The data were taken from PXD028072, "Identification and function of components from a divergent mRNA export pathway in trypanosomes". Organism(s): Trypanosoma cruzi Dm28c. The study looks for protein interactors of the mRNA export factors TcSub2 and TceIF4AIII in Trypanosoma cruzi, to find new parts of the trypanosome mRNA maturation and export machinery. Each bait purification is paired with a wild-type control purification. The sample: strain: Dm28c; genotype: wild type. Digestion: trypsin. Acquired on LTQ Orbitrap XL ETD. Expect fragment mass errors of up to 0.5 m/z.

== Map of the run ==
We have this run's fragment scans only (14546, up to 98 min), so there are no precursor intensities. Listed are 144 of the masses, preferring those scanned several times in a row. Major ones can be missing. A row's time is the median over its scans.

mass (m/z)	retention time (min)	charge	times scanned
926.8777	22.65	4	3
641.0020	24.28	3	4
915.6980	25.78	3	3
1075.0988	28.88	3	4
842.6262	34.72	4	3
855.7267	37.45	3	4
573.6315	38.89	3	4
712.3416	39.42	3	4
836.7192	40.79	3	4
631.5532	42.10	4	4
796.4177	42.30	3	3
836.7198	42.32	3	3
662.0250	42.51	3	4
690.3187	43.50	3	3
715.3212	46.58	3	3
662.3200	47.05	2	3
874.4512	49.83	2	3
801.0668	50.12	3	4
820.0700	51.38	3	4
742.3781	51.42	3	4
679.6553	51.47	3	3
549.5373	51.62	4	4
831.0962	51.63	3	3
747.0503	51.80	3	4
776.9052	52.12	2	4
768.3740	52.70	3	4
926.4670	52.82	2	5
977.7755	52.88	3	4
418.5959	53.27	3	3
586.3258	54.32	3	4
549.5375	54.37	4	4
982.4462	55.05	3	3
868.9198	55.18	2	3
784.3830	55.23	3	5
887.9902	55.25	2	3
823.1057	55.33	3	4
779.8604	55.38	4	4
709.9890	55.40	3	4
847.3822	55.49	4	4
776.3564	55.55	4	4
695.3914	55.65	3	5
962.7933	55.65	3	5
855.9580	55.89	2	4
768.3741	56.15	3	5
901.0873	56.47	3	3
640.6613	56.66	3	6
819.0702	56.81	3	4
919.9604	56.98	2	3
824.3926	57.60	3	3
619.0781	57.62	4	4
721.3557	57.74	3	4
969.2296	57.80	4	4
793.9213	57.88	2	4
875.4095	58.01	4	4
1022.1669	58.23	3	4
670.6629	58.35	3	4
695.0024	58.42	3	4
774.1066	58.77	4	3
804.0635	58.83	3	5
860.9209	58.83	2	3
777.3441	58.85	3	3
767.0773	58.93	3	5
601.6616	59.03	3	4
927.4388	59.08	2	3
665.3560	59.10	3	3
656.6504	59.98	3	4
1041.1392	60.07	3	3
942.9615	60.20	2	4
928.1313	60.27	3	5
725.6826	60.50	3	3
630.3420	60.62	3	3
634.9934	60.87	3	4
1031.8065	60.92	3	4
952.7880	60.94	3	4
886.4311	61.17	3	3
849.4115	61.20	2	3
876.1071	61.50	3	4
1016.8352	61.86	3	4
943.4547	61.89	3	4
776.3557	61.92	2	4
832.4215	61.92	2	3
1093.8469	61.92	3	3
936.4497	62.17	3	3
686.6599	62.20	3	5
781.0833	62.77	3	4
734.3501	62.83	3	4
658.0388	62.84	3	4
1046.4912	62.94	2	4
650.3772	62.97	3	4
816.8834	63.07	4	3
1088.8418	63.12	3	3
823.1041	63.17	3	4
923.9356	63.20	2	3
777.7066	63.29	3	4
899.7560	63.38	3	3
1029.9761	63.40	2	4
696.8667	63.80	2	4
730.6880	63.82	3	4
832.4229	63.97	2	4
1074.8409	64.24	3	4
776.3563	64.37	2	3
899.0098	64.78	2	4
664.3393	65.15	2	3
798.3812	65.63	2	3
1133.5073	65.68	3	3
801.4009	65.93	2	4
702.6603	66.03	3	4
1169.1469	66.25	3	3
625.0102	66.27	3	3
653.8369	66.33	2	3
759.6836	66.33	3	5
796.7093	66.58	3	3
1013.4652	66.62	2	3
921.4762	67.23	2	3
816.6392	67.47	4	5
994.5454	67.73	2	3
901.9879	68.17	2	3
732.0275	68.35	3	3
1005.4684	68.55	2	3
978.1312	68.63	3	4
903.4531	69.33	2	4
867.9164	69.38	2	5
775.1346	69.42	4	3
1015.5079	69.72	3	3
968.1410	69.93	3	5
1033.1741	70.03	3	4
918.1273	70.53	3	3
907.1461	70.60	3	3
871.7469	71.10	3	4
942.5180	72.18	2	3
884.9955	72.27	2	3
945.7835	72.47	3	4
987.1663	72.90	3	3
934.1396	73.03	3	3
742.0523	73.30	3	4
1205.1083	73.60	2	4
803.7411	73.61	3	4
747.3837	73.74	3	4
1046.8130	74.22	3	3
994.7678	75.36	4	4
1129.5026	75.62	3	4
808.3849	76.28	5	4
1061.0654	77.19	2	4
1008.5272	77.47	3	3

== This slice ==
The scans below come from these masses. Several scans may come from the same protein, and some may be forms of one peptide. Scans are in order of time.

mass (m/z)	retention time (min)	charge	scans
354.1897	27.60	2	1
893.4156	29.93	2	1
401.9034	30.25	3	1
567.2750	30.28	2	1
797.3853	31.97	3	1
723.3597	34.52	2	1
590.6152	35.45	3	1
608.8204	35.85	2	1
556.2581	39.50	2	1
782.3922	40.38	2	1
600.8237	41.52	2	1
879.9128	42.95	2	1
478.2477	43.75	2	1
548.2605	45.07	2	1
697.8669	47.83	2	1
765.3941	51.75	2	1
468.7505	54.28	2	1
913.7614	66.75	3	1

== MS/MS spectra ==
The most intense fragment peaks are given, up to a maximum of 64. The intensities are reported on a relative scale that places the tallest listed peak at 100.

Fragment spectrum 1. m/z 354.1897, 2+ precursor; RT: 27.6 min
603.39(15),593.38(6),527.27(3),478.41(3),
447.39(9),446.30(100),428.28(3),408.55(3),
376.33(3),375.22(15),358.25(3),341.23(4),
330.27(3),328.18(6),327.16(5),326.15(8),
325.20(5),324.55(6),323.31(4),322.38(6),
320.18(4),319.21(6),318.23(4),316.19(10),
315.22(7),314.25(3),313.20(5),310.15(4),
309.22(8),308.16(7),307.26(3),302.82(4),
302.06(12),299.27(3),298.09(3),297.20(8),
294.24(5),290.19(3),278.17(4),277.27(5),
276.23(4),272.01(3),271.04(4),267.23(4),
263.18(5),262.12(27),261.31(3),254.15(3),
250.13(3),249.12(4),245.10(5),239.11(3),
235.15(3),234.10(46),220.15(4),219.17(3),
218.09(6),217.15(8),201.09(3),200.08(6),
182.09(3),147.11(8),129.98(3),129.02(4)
Ions assigned: nothing assigned
Potential peptides: not identified

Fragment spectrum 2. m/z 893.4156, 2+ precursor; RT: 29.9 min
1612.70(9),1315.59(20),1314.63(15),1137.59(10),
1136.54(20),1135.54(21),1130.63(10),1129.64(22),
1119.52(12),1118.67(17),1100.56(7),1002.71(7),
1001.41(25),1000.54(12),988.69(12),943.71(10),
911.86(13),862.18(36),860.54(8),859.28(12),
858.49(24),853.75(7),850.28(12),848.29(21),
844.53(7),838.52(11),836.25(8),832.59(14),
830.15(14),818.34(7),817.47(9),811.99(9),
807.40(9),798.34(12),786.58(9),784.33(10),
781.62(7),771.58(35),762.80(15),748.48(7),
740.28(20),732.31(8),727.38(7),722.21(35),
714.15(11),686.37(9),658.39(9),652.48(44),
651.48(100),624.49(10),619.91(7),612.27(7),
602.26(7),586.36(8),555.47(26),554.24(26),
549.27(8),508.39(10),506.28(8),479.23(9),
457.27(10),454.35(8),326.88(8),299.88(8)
Ions assigned:
454.35 b4-H2O
457.27 y4
554.24 y5
651.48 y6
652.48 y6 M+1
722.21 y13²⁺
771.58 y14²⁺
786.58 b7
798.34 y7
988.69 b9
1000.54 y9
1129.64 y10
1130.63 y10 M+1
1135.54 b10
1314.63 y12
Potential peptides:
1. MIVQGQESDM[Oxidation]PPPGQR: 99%
Protein: Probable eukaryotic initiation factor 4A (TCDM_00483, V5BS80)

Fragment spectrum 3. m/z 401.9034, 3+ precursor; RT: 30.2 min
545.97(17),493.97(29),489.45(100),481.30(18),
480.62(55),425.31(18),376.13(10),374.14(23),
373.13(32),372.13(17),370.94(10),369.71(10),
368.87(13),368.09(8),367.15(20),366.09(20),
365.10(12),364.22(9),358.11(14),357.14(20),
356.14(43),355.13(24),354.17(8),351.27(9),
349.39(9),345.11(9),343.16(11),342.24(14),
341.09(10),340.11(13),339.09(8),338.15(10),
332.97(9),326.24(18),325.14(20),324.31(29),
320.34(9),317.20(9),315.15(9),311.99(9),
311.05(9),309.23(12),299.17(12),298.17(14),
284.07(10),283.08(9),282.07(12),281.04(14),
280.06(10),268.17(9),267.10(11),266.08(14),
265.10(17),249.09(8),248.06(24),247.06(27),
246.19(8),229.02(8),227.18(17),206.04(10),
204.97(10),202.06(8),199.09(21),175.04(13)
Ions assigned:
175.04 y1
227.18 b2
368.87 y6²⁺
425.31 y3 or y7²⁺
489.45 y8²⁺
545.97 y9²⁺
Potential peptides:
1. LLQLSSHLHR: 99%
Protein: ATP-dependent Clp protease subunit (TCDM_12171, V5AYJ4)

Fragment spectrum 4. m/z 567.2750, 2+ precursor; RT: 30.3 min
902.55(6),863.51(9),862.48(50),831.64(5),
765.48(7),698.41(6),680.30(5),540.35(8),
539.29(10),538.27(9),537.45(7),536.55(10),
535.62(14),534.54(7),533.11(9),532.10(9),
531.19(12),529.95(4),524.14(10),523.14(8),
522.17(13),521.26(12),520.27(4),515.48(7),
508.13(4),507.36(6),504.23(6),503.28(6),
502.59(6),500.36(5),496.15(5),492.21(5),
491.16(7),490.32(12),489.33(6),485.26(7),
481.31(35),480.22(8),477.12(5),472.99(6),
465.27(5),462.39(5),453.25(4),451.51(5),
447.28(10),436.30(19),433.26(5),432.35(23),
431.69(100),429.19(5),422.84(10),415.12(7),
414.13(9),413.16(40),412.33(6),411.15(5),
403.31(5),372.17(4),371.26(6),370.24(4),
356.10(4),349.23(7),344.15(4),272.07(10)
Ions assigned:
272.07 b3
349.23 y3
431.69 y8²⁺
436.30 y4
481.31 y9²⁺
680.30 b7-H2O
698.41 b7
765.48 y7
862.48 y8
863.51 y8 M+1
Potential peptides:
1. GDVPDTLSSSR: 99%
Protein: ATP-dependent Clp protease subunit (TCDM_12171, V5AYJ4)

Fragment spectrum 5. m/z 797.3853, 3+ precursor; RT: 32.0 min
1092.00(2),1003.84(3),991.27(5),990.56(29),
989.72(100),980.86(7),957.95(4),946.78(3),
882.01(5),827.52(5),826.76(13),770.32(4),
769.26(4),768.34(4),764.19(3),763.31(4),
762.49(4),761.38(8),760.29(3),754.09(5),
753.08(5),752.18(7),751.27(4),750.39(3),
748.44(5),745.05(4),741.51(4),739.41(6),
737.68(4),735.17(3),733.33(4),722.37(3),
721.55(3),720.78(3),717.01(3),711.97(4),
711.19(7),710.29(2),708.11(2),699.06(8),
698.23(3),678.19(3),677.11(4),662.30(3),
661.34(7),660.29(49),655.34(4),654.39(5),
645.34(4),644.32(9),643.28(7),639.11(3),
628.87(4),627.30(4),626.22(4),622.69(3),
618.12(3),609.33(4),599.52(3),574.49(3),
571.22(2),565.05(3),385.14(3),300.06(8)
Ions assigned:
300.06 b3
660.29 y18³⁺
699.06 y12²⁺
826.76 b16²⁺ or y15²⁺
989.72 y18²⁺
Potential peptides:
1. VEAIPTQSPAPTQPHPNSDM[Oxidation]TR: 70%
2. VEAIPTQSPAPTQPH[Oxidation]PNSDMTR: 10%
Positional isomers that this scan does not fully resolve.
Protein: ATP-dependent Clp protease subunit (TCDM_12171, V5AYJ4), if the peptide is right

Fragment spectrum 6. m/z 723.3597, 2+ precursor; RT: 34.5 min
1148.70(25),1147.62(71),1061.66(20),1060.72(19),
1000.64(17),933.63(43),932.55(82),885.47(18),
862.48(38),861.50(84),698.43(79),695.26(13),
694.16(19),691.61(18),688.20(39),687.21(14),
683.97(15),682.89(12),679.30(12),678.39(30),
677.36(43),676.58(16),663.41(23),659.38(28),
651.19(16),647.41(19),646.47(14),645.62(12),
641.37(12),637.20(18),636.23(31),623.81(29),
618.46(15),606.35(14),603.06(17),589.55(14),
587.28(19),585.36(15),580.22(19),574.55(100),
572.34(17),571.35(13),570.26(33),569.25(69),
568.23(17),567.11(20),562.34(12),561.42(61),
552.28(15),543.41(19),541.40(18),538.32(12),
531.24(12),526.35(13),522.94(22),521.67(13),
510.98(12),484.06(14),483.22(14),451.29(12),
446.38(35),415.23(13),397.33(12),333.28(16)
Ions assigned:
333.28 y3
446.38 y4
561.42 y5
562.34 y5 M+1
574.55 y10²⁺
585.36 b7
659.38 y12²⁺
688.20 y13²⁺
698.43 y6
861.50 y7
862.48 y7 M+1
885.47 b9
932.55 y8
933.63 y8 M+1
1000.64 b10
1060.72 y9
1147.62 y10
1148.70 y10 M+1
Potential peptides:
1. AGAVSQAYHDLASR: 99%
Protein: Ribosomal L18ae/LX protein domain (ECC02_006405, A0A7J6Y2F1)

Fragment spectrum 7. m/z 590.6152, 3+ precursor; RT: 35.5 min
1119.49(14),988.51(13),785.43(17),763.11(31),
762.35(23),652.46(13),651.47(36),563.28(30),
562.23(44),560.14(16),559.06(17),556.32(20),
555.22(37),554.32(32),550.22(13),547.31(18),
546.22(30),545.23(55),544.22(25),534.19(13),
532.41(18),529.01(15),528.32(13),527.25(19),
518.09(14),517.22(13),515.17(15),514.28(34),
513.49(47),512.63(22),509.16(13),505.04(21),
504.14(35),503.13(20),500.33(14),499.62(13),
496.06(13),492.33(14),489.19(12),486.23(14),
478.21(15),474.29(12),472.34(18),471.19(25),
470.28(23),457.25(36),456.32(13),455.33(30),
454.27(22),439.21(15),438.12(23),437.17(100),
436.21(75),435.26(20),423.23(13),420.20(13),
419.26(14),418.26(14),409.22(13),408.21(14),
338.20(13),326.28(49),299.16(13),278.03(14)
Relative to scan 2, the neutral mass is about 15.99 Da lighter. Recurring here: that scan's b9, y4, y5 and y6. Shifted by that mass, divided by the ion's charge: scan 2's b10 to 1119.49, y14²⁺ to 763.11.
Ions assigned:
326.28 y6²⁺ or b3-H2O
437.17 b8²⁺
454.27 b4-H2O
457.25 y4
554.32 y5
651.47 y6
652.46 y6 M+1
763.11 y14²⁺
988.51 b9
1119.49 b10
Potential peptides:
1. MIVQGQESDMPPPGQR: 99%
Protein: Probable eukaryotic initiation factor 4A (TCDM_00483, V5BS80)

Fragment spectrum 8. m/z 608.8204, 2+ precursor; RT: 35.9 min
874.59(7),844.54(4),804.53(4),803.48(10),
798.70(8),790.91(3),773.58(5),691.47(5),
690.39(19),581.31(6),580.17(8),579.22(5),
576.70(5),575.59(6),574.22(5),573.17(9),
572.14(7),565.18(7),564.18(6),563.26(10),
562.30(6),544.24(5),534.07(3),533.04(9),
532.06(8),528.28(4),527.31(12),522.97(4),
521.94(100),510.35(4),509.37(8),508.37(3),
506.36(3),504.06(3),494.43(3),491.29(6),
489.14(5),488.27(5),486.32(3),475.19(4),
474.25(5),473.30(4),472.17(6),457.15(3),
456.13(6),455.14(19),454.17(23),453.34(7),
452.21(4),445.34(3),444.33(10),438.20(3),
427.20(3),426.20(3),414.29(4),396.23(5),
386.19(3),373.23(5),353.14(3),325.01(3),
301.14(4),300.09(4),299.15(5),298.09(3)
Ions assigned:
373.23 y3
386.19 a5
396.23 b5-H2O
414.29 b5
444.33 y4
445.34 y4 M+1
509.37 b6-H2O
521.94 y10²⁺
527.31 b6
528.28 b6 M+1
690.39 y6
691.47 y6 M+1
803.48 y7
804.53 y7 M+1
844.54 b9
874.59 y8
Potential peptides:
1. SSPAALVM[Oxidation]APTR: 99%
Protein: Probable eukaryotic initiation factor 4A (TCDM_00483, V5BS80)

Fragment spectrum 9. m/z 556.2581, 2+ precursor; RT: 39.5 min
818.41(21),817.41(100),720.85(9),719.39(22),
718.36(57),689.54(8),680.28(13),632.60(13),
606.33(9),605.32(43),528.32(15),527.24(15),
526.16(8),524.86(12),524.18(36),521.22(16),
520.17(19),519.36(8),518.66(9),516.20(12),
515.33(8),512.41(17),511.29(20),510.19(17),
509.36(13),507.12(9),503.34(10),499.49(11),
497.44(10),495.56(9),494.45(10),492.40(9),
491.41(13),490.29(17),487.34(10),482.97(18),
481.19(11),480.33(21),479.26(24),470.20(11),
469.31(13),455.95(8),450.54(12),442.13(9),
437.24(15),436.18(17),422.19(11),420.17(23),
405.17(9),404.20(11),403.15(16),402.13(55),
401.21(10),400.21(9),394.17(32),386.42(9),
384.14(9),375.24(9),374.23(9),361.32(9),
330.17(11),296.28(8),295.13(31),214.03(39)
Ions assigned:
295.13 b2
361.32 y3
394.17 b3
490.29 y4
605.32 y5
606.33 y5 M+1
718.36 y6
719.39 y6 M+1
817.41 y7
818.41 y7 M+1
Potential peptides:
1. FM[Oxidation]VLDEADR: 99%
Protein: Probable eukaryotic initiation factor 4A (TCDM_00483, V5BS80)

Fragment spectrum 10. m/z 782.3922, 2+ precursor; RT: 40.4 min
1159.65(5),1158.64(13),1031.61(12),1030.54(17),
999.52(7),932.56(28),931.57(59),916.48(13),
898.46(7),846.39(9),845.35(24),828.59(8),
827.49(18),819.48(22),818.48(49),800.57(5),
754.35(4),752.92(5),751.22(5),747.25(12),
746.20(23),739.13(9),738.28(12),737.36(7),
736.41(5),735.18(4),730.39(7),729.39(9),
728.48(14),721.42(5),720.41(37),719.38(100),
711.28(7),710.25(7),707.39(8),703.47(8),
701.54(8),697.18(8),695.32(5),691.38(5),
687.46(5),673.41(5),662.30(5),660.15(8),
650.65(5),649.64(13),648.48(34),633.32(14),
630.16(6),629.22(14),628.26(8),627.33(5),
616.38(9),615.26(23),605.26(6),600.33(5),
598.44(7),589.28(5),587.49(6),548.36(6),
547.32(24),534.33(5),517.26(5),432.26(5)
Ions assigned:
432.26 y4
517.26 b5-NH3
534.33 b5
547.32 y5
548.36 y5 M+1
605.26 a6
615.26 b6-H2O
616.38 b6-H2O M+1
633.32 b6
648.48 y6
649.64 y6 M+1
703.47 y13²⁺
719.38 y7
720.41 y7 M+1
818.48 y8
819.48 y8 M+1
827.49 b8-H2O
828.59 b8-H2O M+1
845.35 b8
846.39 b8 M+1
898.46 b9-H2O
916.48 b9
931.57 y9
932.56 y9 M+1
999.52 b10-H2O
1030.54 y10
1031.61 y10 M+1
1158.64 y11
1159.65 y11 M+1
Potential peptides:
1. SASC[Carbamidomethyl]QVLVATDVASR: 99%
Protein: Probable eukaryotic initiation factor 4A (TCDM_00483, V5BS80)

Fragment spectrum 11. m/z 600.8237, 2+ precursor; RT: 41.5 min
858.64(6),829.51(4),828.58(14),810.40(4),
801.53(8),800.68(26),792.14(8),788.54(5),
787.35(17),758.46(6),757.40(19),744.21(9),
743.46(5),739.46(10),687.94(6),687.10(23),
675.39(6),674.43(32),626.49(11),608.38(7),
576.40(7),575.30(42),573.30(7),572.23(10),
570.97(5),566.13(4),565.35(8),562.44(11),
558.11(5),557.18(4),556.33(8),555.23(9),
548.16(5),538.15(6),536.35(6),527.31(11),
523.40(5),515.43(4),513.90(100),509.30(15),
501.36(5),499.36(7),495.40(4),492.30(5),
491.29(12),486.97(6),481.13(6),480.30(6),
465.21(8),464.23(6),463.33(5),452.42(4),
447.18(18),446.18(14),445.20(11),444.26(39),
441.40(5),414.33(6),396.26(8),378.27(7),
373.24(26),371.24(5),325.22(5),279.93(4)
Compared with scan 8, the neutral mass is about 15.99 Da lighter. Shared peaks include scan 8's b5, b6, y3 and y4. Moved by the same mass, divided by the ion's charge: scan 8's b9 to 828.58, y6 to 674.43, y7 to 787.35, y10²⁺ to 513.90.
Ions assigned:
325.22 b4-H2O
373.24 y3
396.26 b5-H2O
414.33 b5
444.26 y4
445.20 y4 M+1
499.36 a6
509.30 b6-H2O
513.90 y10²⁺
527.31 b6
575.30 y5
576.40 y5 M+1
608.38 b7-H2O
626.49 b7
674.43 y6
675.39 y6 M+1
739.46 b8-H2O
757.40 b8
758.46 b8 M+1
787.35 y7
788.54 y7 M+1
810.40 b9-H2O
828.58 b9
829.51 b9 M+1
Potential peptides:
1. SSPAALVMAPTR: 99%
Protein: Probable eukaryotic initiation factor 4A (TCDM_00483, V5BS80)

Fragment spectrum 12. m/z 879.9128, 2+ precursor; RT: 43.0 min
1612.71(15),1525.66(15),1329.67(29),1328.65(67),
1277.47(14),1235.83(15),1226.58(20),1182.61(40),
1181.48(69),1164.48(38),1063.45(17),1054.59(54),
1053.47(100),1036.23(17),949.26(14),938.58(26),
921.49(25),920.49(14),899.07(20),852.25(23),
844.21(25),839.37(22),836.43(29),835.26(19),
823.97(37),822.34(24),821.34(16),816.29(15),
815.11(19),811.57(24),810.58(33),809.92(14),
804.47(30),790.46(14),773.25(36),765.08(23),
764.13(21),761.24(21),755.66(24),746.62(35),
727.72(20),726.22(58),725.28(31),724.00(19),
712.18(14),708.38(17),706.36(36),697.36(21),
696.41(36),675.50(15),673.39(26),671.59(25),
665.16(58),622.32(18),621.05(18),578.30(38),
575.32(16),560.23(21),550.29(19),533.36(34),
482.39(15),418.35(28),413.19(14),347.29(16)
Ions assigned:
347.29 y3
413.19 b4-H2O
418.35 y4
533.36 y5
550.29 a5
560.23 b5-H2O
578.30 b5
665.16 y11²⁺
696.41 y6
697.36 y6 M+1
706.36 b6
773.25 y13²⁺
810.58 y7
821.34 b7
920.49 y8-H2O
921.49 y8-NH3 or a8
938.58 y8
1053.47 y9
1054.59 y9 M+1
1063.45 b9
1181.48 y10
1182.61 y10 M+1
1226.58 b10
1328.65 y11
1329.67 y11 M+1
1525.66 b13
1612.71 b14
Potential peptides:
1. ITSEFQDQNYDALSK: 99%
Protein: ATP-dependent Clp protease subunit (TCDM_12171, V5AYJ4)

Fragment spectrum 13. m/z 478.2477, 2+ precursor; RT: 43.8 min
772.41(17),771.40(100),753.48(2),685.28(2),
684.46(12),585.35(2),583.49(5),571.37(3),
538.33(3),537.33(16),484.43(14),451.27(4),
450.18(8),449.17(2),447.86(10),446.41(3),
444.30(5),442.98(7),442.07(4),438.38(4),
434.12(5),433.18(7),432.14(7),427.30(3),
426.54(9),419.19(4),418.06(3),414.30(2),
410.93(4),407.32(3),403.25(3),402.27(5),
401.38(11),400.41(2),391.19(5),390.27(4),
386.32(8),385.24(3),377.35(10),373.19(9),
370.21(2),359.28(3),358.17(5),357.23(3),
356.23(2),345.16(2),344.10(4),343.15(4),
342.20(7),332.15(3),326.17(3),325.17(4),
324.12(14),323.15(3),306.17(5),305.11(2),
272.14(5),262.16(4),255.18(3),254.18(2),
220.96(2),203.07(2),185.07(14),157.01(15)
Ions assigned:
157.01 a2
185.07 b2
254.18 b3-H2O
272.14 b3
373.19 y3-NH3
377.35 y6-H2O²⁺
386.32 y6²⁺
390.27 y3
401.38 b4-H2O
419.19 b4
537.33 y4
684.46 y5
685.28 y5 M+1
753.48 y6-H2O
771.40 y6
772.41 y6 M+1
Potential peptides:
1. AISFFNEK: 98%
Protein: Probable eukaryotic initiation factor 4A (TCDM_00483, V5BS80)

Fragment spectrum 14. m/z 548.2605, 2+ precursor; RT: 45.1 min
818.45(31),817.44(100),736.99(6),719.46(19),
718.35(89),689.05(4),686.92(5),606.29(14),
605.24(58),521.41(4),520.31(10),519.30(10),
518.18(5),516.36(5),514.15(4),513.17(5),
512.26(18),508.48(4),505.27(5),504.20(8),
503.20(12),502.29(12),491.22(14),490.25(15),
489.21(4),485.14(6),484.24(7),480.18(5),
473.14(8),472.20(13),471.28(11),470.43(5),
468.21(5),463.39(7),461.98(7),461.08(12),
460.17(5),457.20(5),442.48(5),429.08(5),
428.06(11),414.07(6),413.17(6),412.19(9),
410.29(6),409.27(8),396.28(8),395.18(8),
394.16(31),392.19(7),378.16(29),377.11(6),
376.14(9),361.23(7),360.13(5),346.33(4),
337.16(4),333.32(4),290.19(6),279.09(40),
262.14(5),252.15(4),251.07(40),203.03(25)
Relative to scan 9, the neutral mass is about 16.00 Da lighter. The peaks in common include that scan's y3, y4, y5, y6 and y7. Moved by the same mass: that scan's b2 to 279.09, b3 to 378.16.
Ions assigned:
251.07 a2
279.09 b2
290.19 y2
360.13 b3-H2O
361.23 y3
378.16 b3
409.27 y7²⁺
472.20 y4-H2O
490.25 y4
605.24 y5
606.29 b5
718.35 y6
719.46 y6 M+1
817.44 y7
818.45 y7 M+1
Potential peptides:
1. FMVLDEADR: 99%
Protein: Probable eukaryotic initiation factor 4A (TCDM_00483, V5BS80)

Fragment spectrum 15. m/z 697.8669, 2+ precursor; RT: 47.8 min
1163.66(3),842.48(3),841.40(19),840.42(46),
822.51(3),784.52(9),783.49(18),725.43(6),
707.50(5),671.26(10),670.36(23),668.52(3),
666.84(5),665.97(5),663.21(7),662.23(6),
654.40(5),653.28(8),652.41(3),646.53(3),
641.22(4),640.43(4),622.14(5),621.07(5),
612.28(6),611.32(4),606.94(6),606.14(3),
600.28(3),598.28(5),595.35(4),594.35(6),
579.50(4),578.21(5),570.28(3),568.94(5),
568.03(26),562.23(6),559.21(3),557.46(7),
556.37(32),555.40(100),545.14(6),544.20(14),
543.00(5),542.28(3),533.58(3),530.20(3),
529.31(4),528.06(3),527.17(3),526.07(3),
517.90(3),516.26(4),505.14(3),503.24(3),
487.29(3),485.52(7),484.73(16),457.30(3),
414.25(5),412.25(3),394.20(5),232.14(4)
Ions assigned:
232.14 y2
484.73 y9²⁺
555.40 y5
556.37 y5 M+1
594.35 b6-H2O
612.28 b6
652.41 y6-H2O
670.36 y6
671.26 y6 M+1
725.43 b7
783.49 y7
784.52 y7 M+1
840.42 b8
841.40 b8 M+1
1163.66 b11
Potential peptides:
1. [Gln->pyro-Glu]-QAEDGKLDPLIGR: 99%
Protein: ATP-dependent Clp protease subunit (TCDM_12171, V5AYJ4)

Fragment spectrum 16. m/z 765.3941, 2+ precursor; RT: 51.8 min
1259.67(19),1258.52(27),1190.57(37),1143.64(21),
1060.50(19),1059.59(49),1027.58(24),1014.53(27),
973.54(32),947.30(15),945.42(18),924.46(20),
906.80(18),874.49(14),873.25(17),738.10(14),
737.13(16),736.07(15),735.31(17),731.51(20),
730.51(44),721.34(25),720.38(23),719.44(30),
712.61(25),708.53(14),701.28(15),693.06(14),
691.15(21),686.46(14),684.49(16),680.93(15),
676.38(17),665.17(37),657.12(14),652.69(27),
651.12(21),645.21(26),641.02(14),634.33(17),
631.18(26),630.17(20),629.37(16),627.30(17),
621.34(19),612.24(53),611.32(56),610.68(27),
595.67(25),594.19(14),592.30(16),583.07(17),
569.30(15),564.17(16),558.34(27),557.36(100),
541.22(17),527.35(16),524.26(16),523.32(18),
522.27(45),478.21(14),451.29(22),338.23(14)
Ions assigned:
557.36 y5
558.34 y5 M+1
629.37 a6
973.54 b9
1059.59 y10
1060.50 y10 M+1
1190.57 y11
Potential peptides:
1. LLIMGEC[Carbamidomethyl]GVGPEVR: 99%
Protein: DUF4139 domain-containing protein (TCDM_01508, V5DQS5)

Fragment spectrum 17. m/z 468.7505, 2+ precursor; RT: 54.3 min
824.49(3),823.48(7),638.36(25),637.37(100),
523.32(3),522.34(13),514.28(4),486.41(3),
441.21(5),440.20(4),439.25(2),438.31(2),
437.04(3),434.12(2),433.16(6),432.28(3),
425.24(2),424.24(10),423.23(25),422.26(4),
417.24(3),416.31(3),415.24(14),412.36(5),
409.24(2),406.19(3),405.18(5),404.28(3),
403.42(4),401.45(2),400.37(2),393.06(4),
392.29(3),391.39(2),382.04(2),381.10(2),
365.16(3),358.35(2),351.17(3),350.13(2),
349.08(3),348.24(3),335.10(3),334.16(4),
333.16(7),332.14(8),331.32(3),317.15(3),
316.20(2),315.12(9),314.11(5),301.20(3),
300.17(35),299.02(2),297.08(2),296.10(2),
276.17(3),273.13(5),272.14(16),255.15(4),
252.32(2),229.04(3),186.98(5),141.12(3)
Ions assigned:
272.14 a2
276.17 y2
300.17 b2
415.24 b3
416.31 b3 M+1
423.23 y3
424.24 y3 M+1
514.28 b4
522.34 y4
523.32 y4 M+1
637.37 y5
638.36 y5 M+1
823.48 y6
824.49 y6 M+1
Potential peptides:
1. LWDVFTR: 99%
Protein: Probable eukaryotic initiation factor 4A (TCDM_00483, V5BS80)

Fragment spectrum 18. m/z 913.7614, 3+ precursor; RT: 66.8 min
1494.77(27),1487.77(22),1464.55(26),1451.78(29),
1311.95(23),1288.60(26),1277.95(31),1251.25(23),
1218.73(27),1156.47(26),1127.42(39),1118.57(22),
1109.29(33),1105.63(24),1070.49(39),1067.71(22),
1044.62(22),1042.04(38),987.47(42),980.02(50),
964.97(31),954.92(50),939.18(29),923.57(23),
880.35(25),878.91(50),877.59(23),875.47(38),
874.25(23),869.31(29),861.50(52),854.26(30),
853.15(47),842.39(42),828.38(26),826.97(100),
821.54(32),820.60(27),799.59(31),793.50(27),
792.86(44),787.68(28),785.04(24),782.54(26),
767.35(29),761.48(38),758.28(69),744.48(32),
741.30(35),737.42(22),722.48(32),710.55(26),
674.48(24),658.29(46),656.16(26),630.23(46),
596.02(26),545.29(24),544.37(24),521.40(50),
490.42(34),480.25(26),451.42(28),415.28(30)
Ions assigned: nothing assigned
Potential peptides: no peptide assigned

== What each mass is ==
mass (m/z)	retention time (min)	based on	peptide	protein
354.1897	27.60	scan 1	no label	-
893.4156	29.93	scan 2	MIVQGQESDM[Oxidation]PPPGQR	Probable eukaryotic initiation factor 4A (V5BS80)
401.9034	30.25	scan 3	LLQLSSHLHR	ATP-dependent Clp protease subunit (V5AYJ4)
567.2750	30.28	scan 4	GDVPDTLSSSR	ATP-dependent Clp protease subunit (V5AYJ4)
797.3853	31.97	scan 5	VEAIPTQSPAPTQPHPNSDM[Oxidation]TR (uncertain)	ATP-dependent Clp protease subunit (V5AYJ4), if the peptide is right
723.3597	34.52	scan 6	AGAVSQAYHDLASR	Ribosomal L18ae/LX protein domain (A0A7J6Y2F1)
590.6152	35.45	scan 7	MIVQGQESDMPPPGQR	Probable eukaryotic initiation factor 4A (V5BS80)
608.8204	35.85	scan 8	SSPAALVM[Oxidation]APTR	Probable eukaryotic initiation factor 4A (V5BS80)
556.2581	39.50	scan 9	FM[Oxidation]VLDEADR	Probable eukaryotic initiation factor 4A (V5BS80)
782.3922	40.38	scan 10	SASC[Carbamidomethyl]QVLVATDVASR	Probable eukaryotic initiation factor 4A (V5BS80)
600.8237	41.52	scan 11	SSPAALVMAPTR	Probable eukaryotic initiation factor 4A (V5BS80)
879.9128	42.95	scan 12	ITSEFQDQNYDALSK	ATP-dependent Clp protease subunit (V5AYJ4)
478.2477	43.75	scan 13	AISFFNEK	Probable eukaryotic initiation factor 4A (V5BS80)
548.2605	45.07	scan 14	FMVLDEADR	Probable eukaryotic initiation factor 4A (V5BS80)
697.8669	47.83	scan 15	[Gln->pyro-Glu]-QAEDGKLDPLIGR	ATP-dependent Clp protease subunit (V5AYJ4)
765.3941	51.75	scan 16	LLIMGEC[Carbamidomethyl]GVGPEVR	DUF4139 domain-containing protein (V5DQS5)
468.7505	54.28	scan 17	LWDVFTR	Probable eukaryotic initiation factor 4A (V5BS80)
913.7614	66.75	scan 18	no label	-

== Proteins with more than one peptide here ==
- Scans 2, 7, 8, 9, 10, 11, 13, 14 and 17: 6 peptides of Probable eukaryotic initiation factor 4A (TCDM_00483, V5BS80). These scans cover residues 208-219, 270-276, 286-294, 306-321, 433-447 and 485-492 of its 631 residues.
- Scans 3, 4, 12 and 15: 4 peptides of ATP-dependent Clp protease subunit (TCDM_12171, V5AYJ4). These scans cover residues 148-162, 170-182, 225-235 and 560-569 of its 878 residues. Scan 5 may belong here too.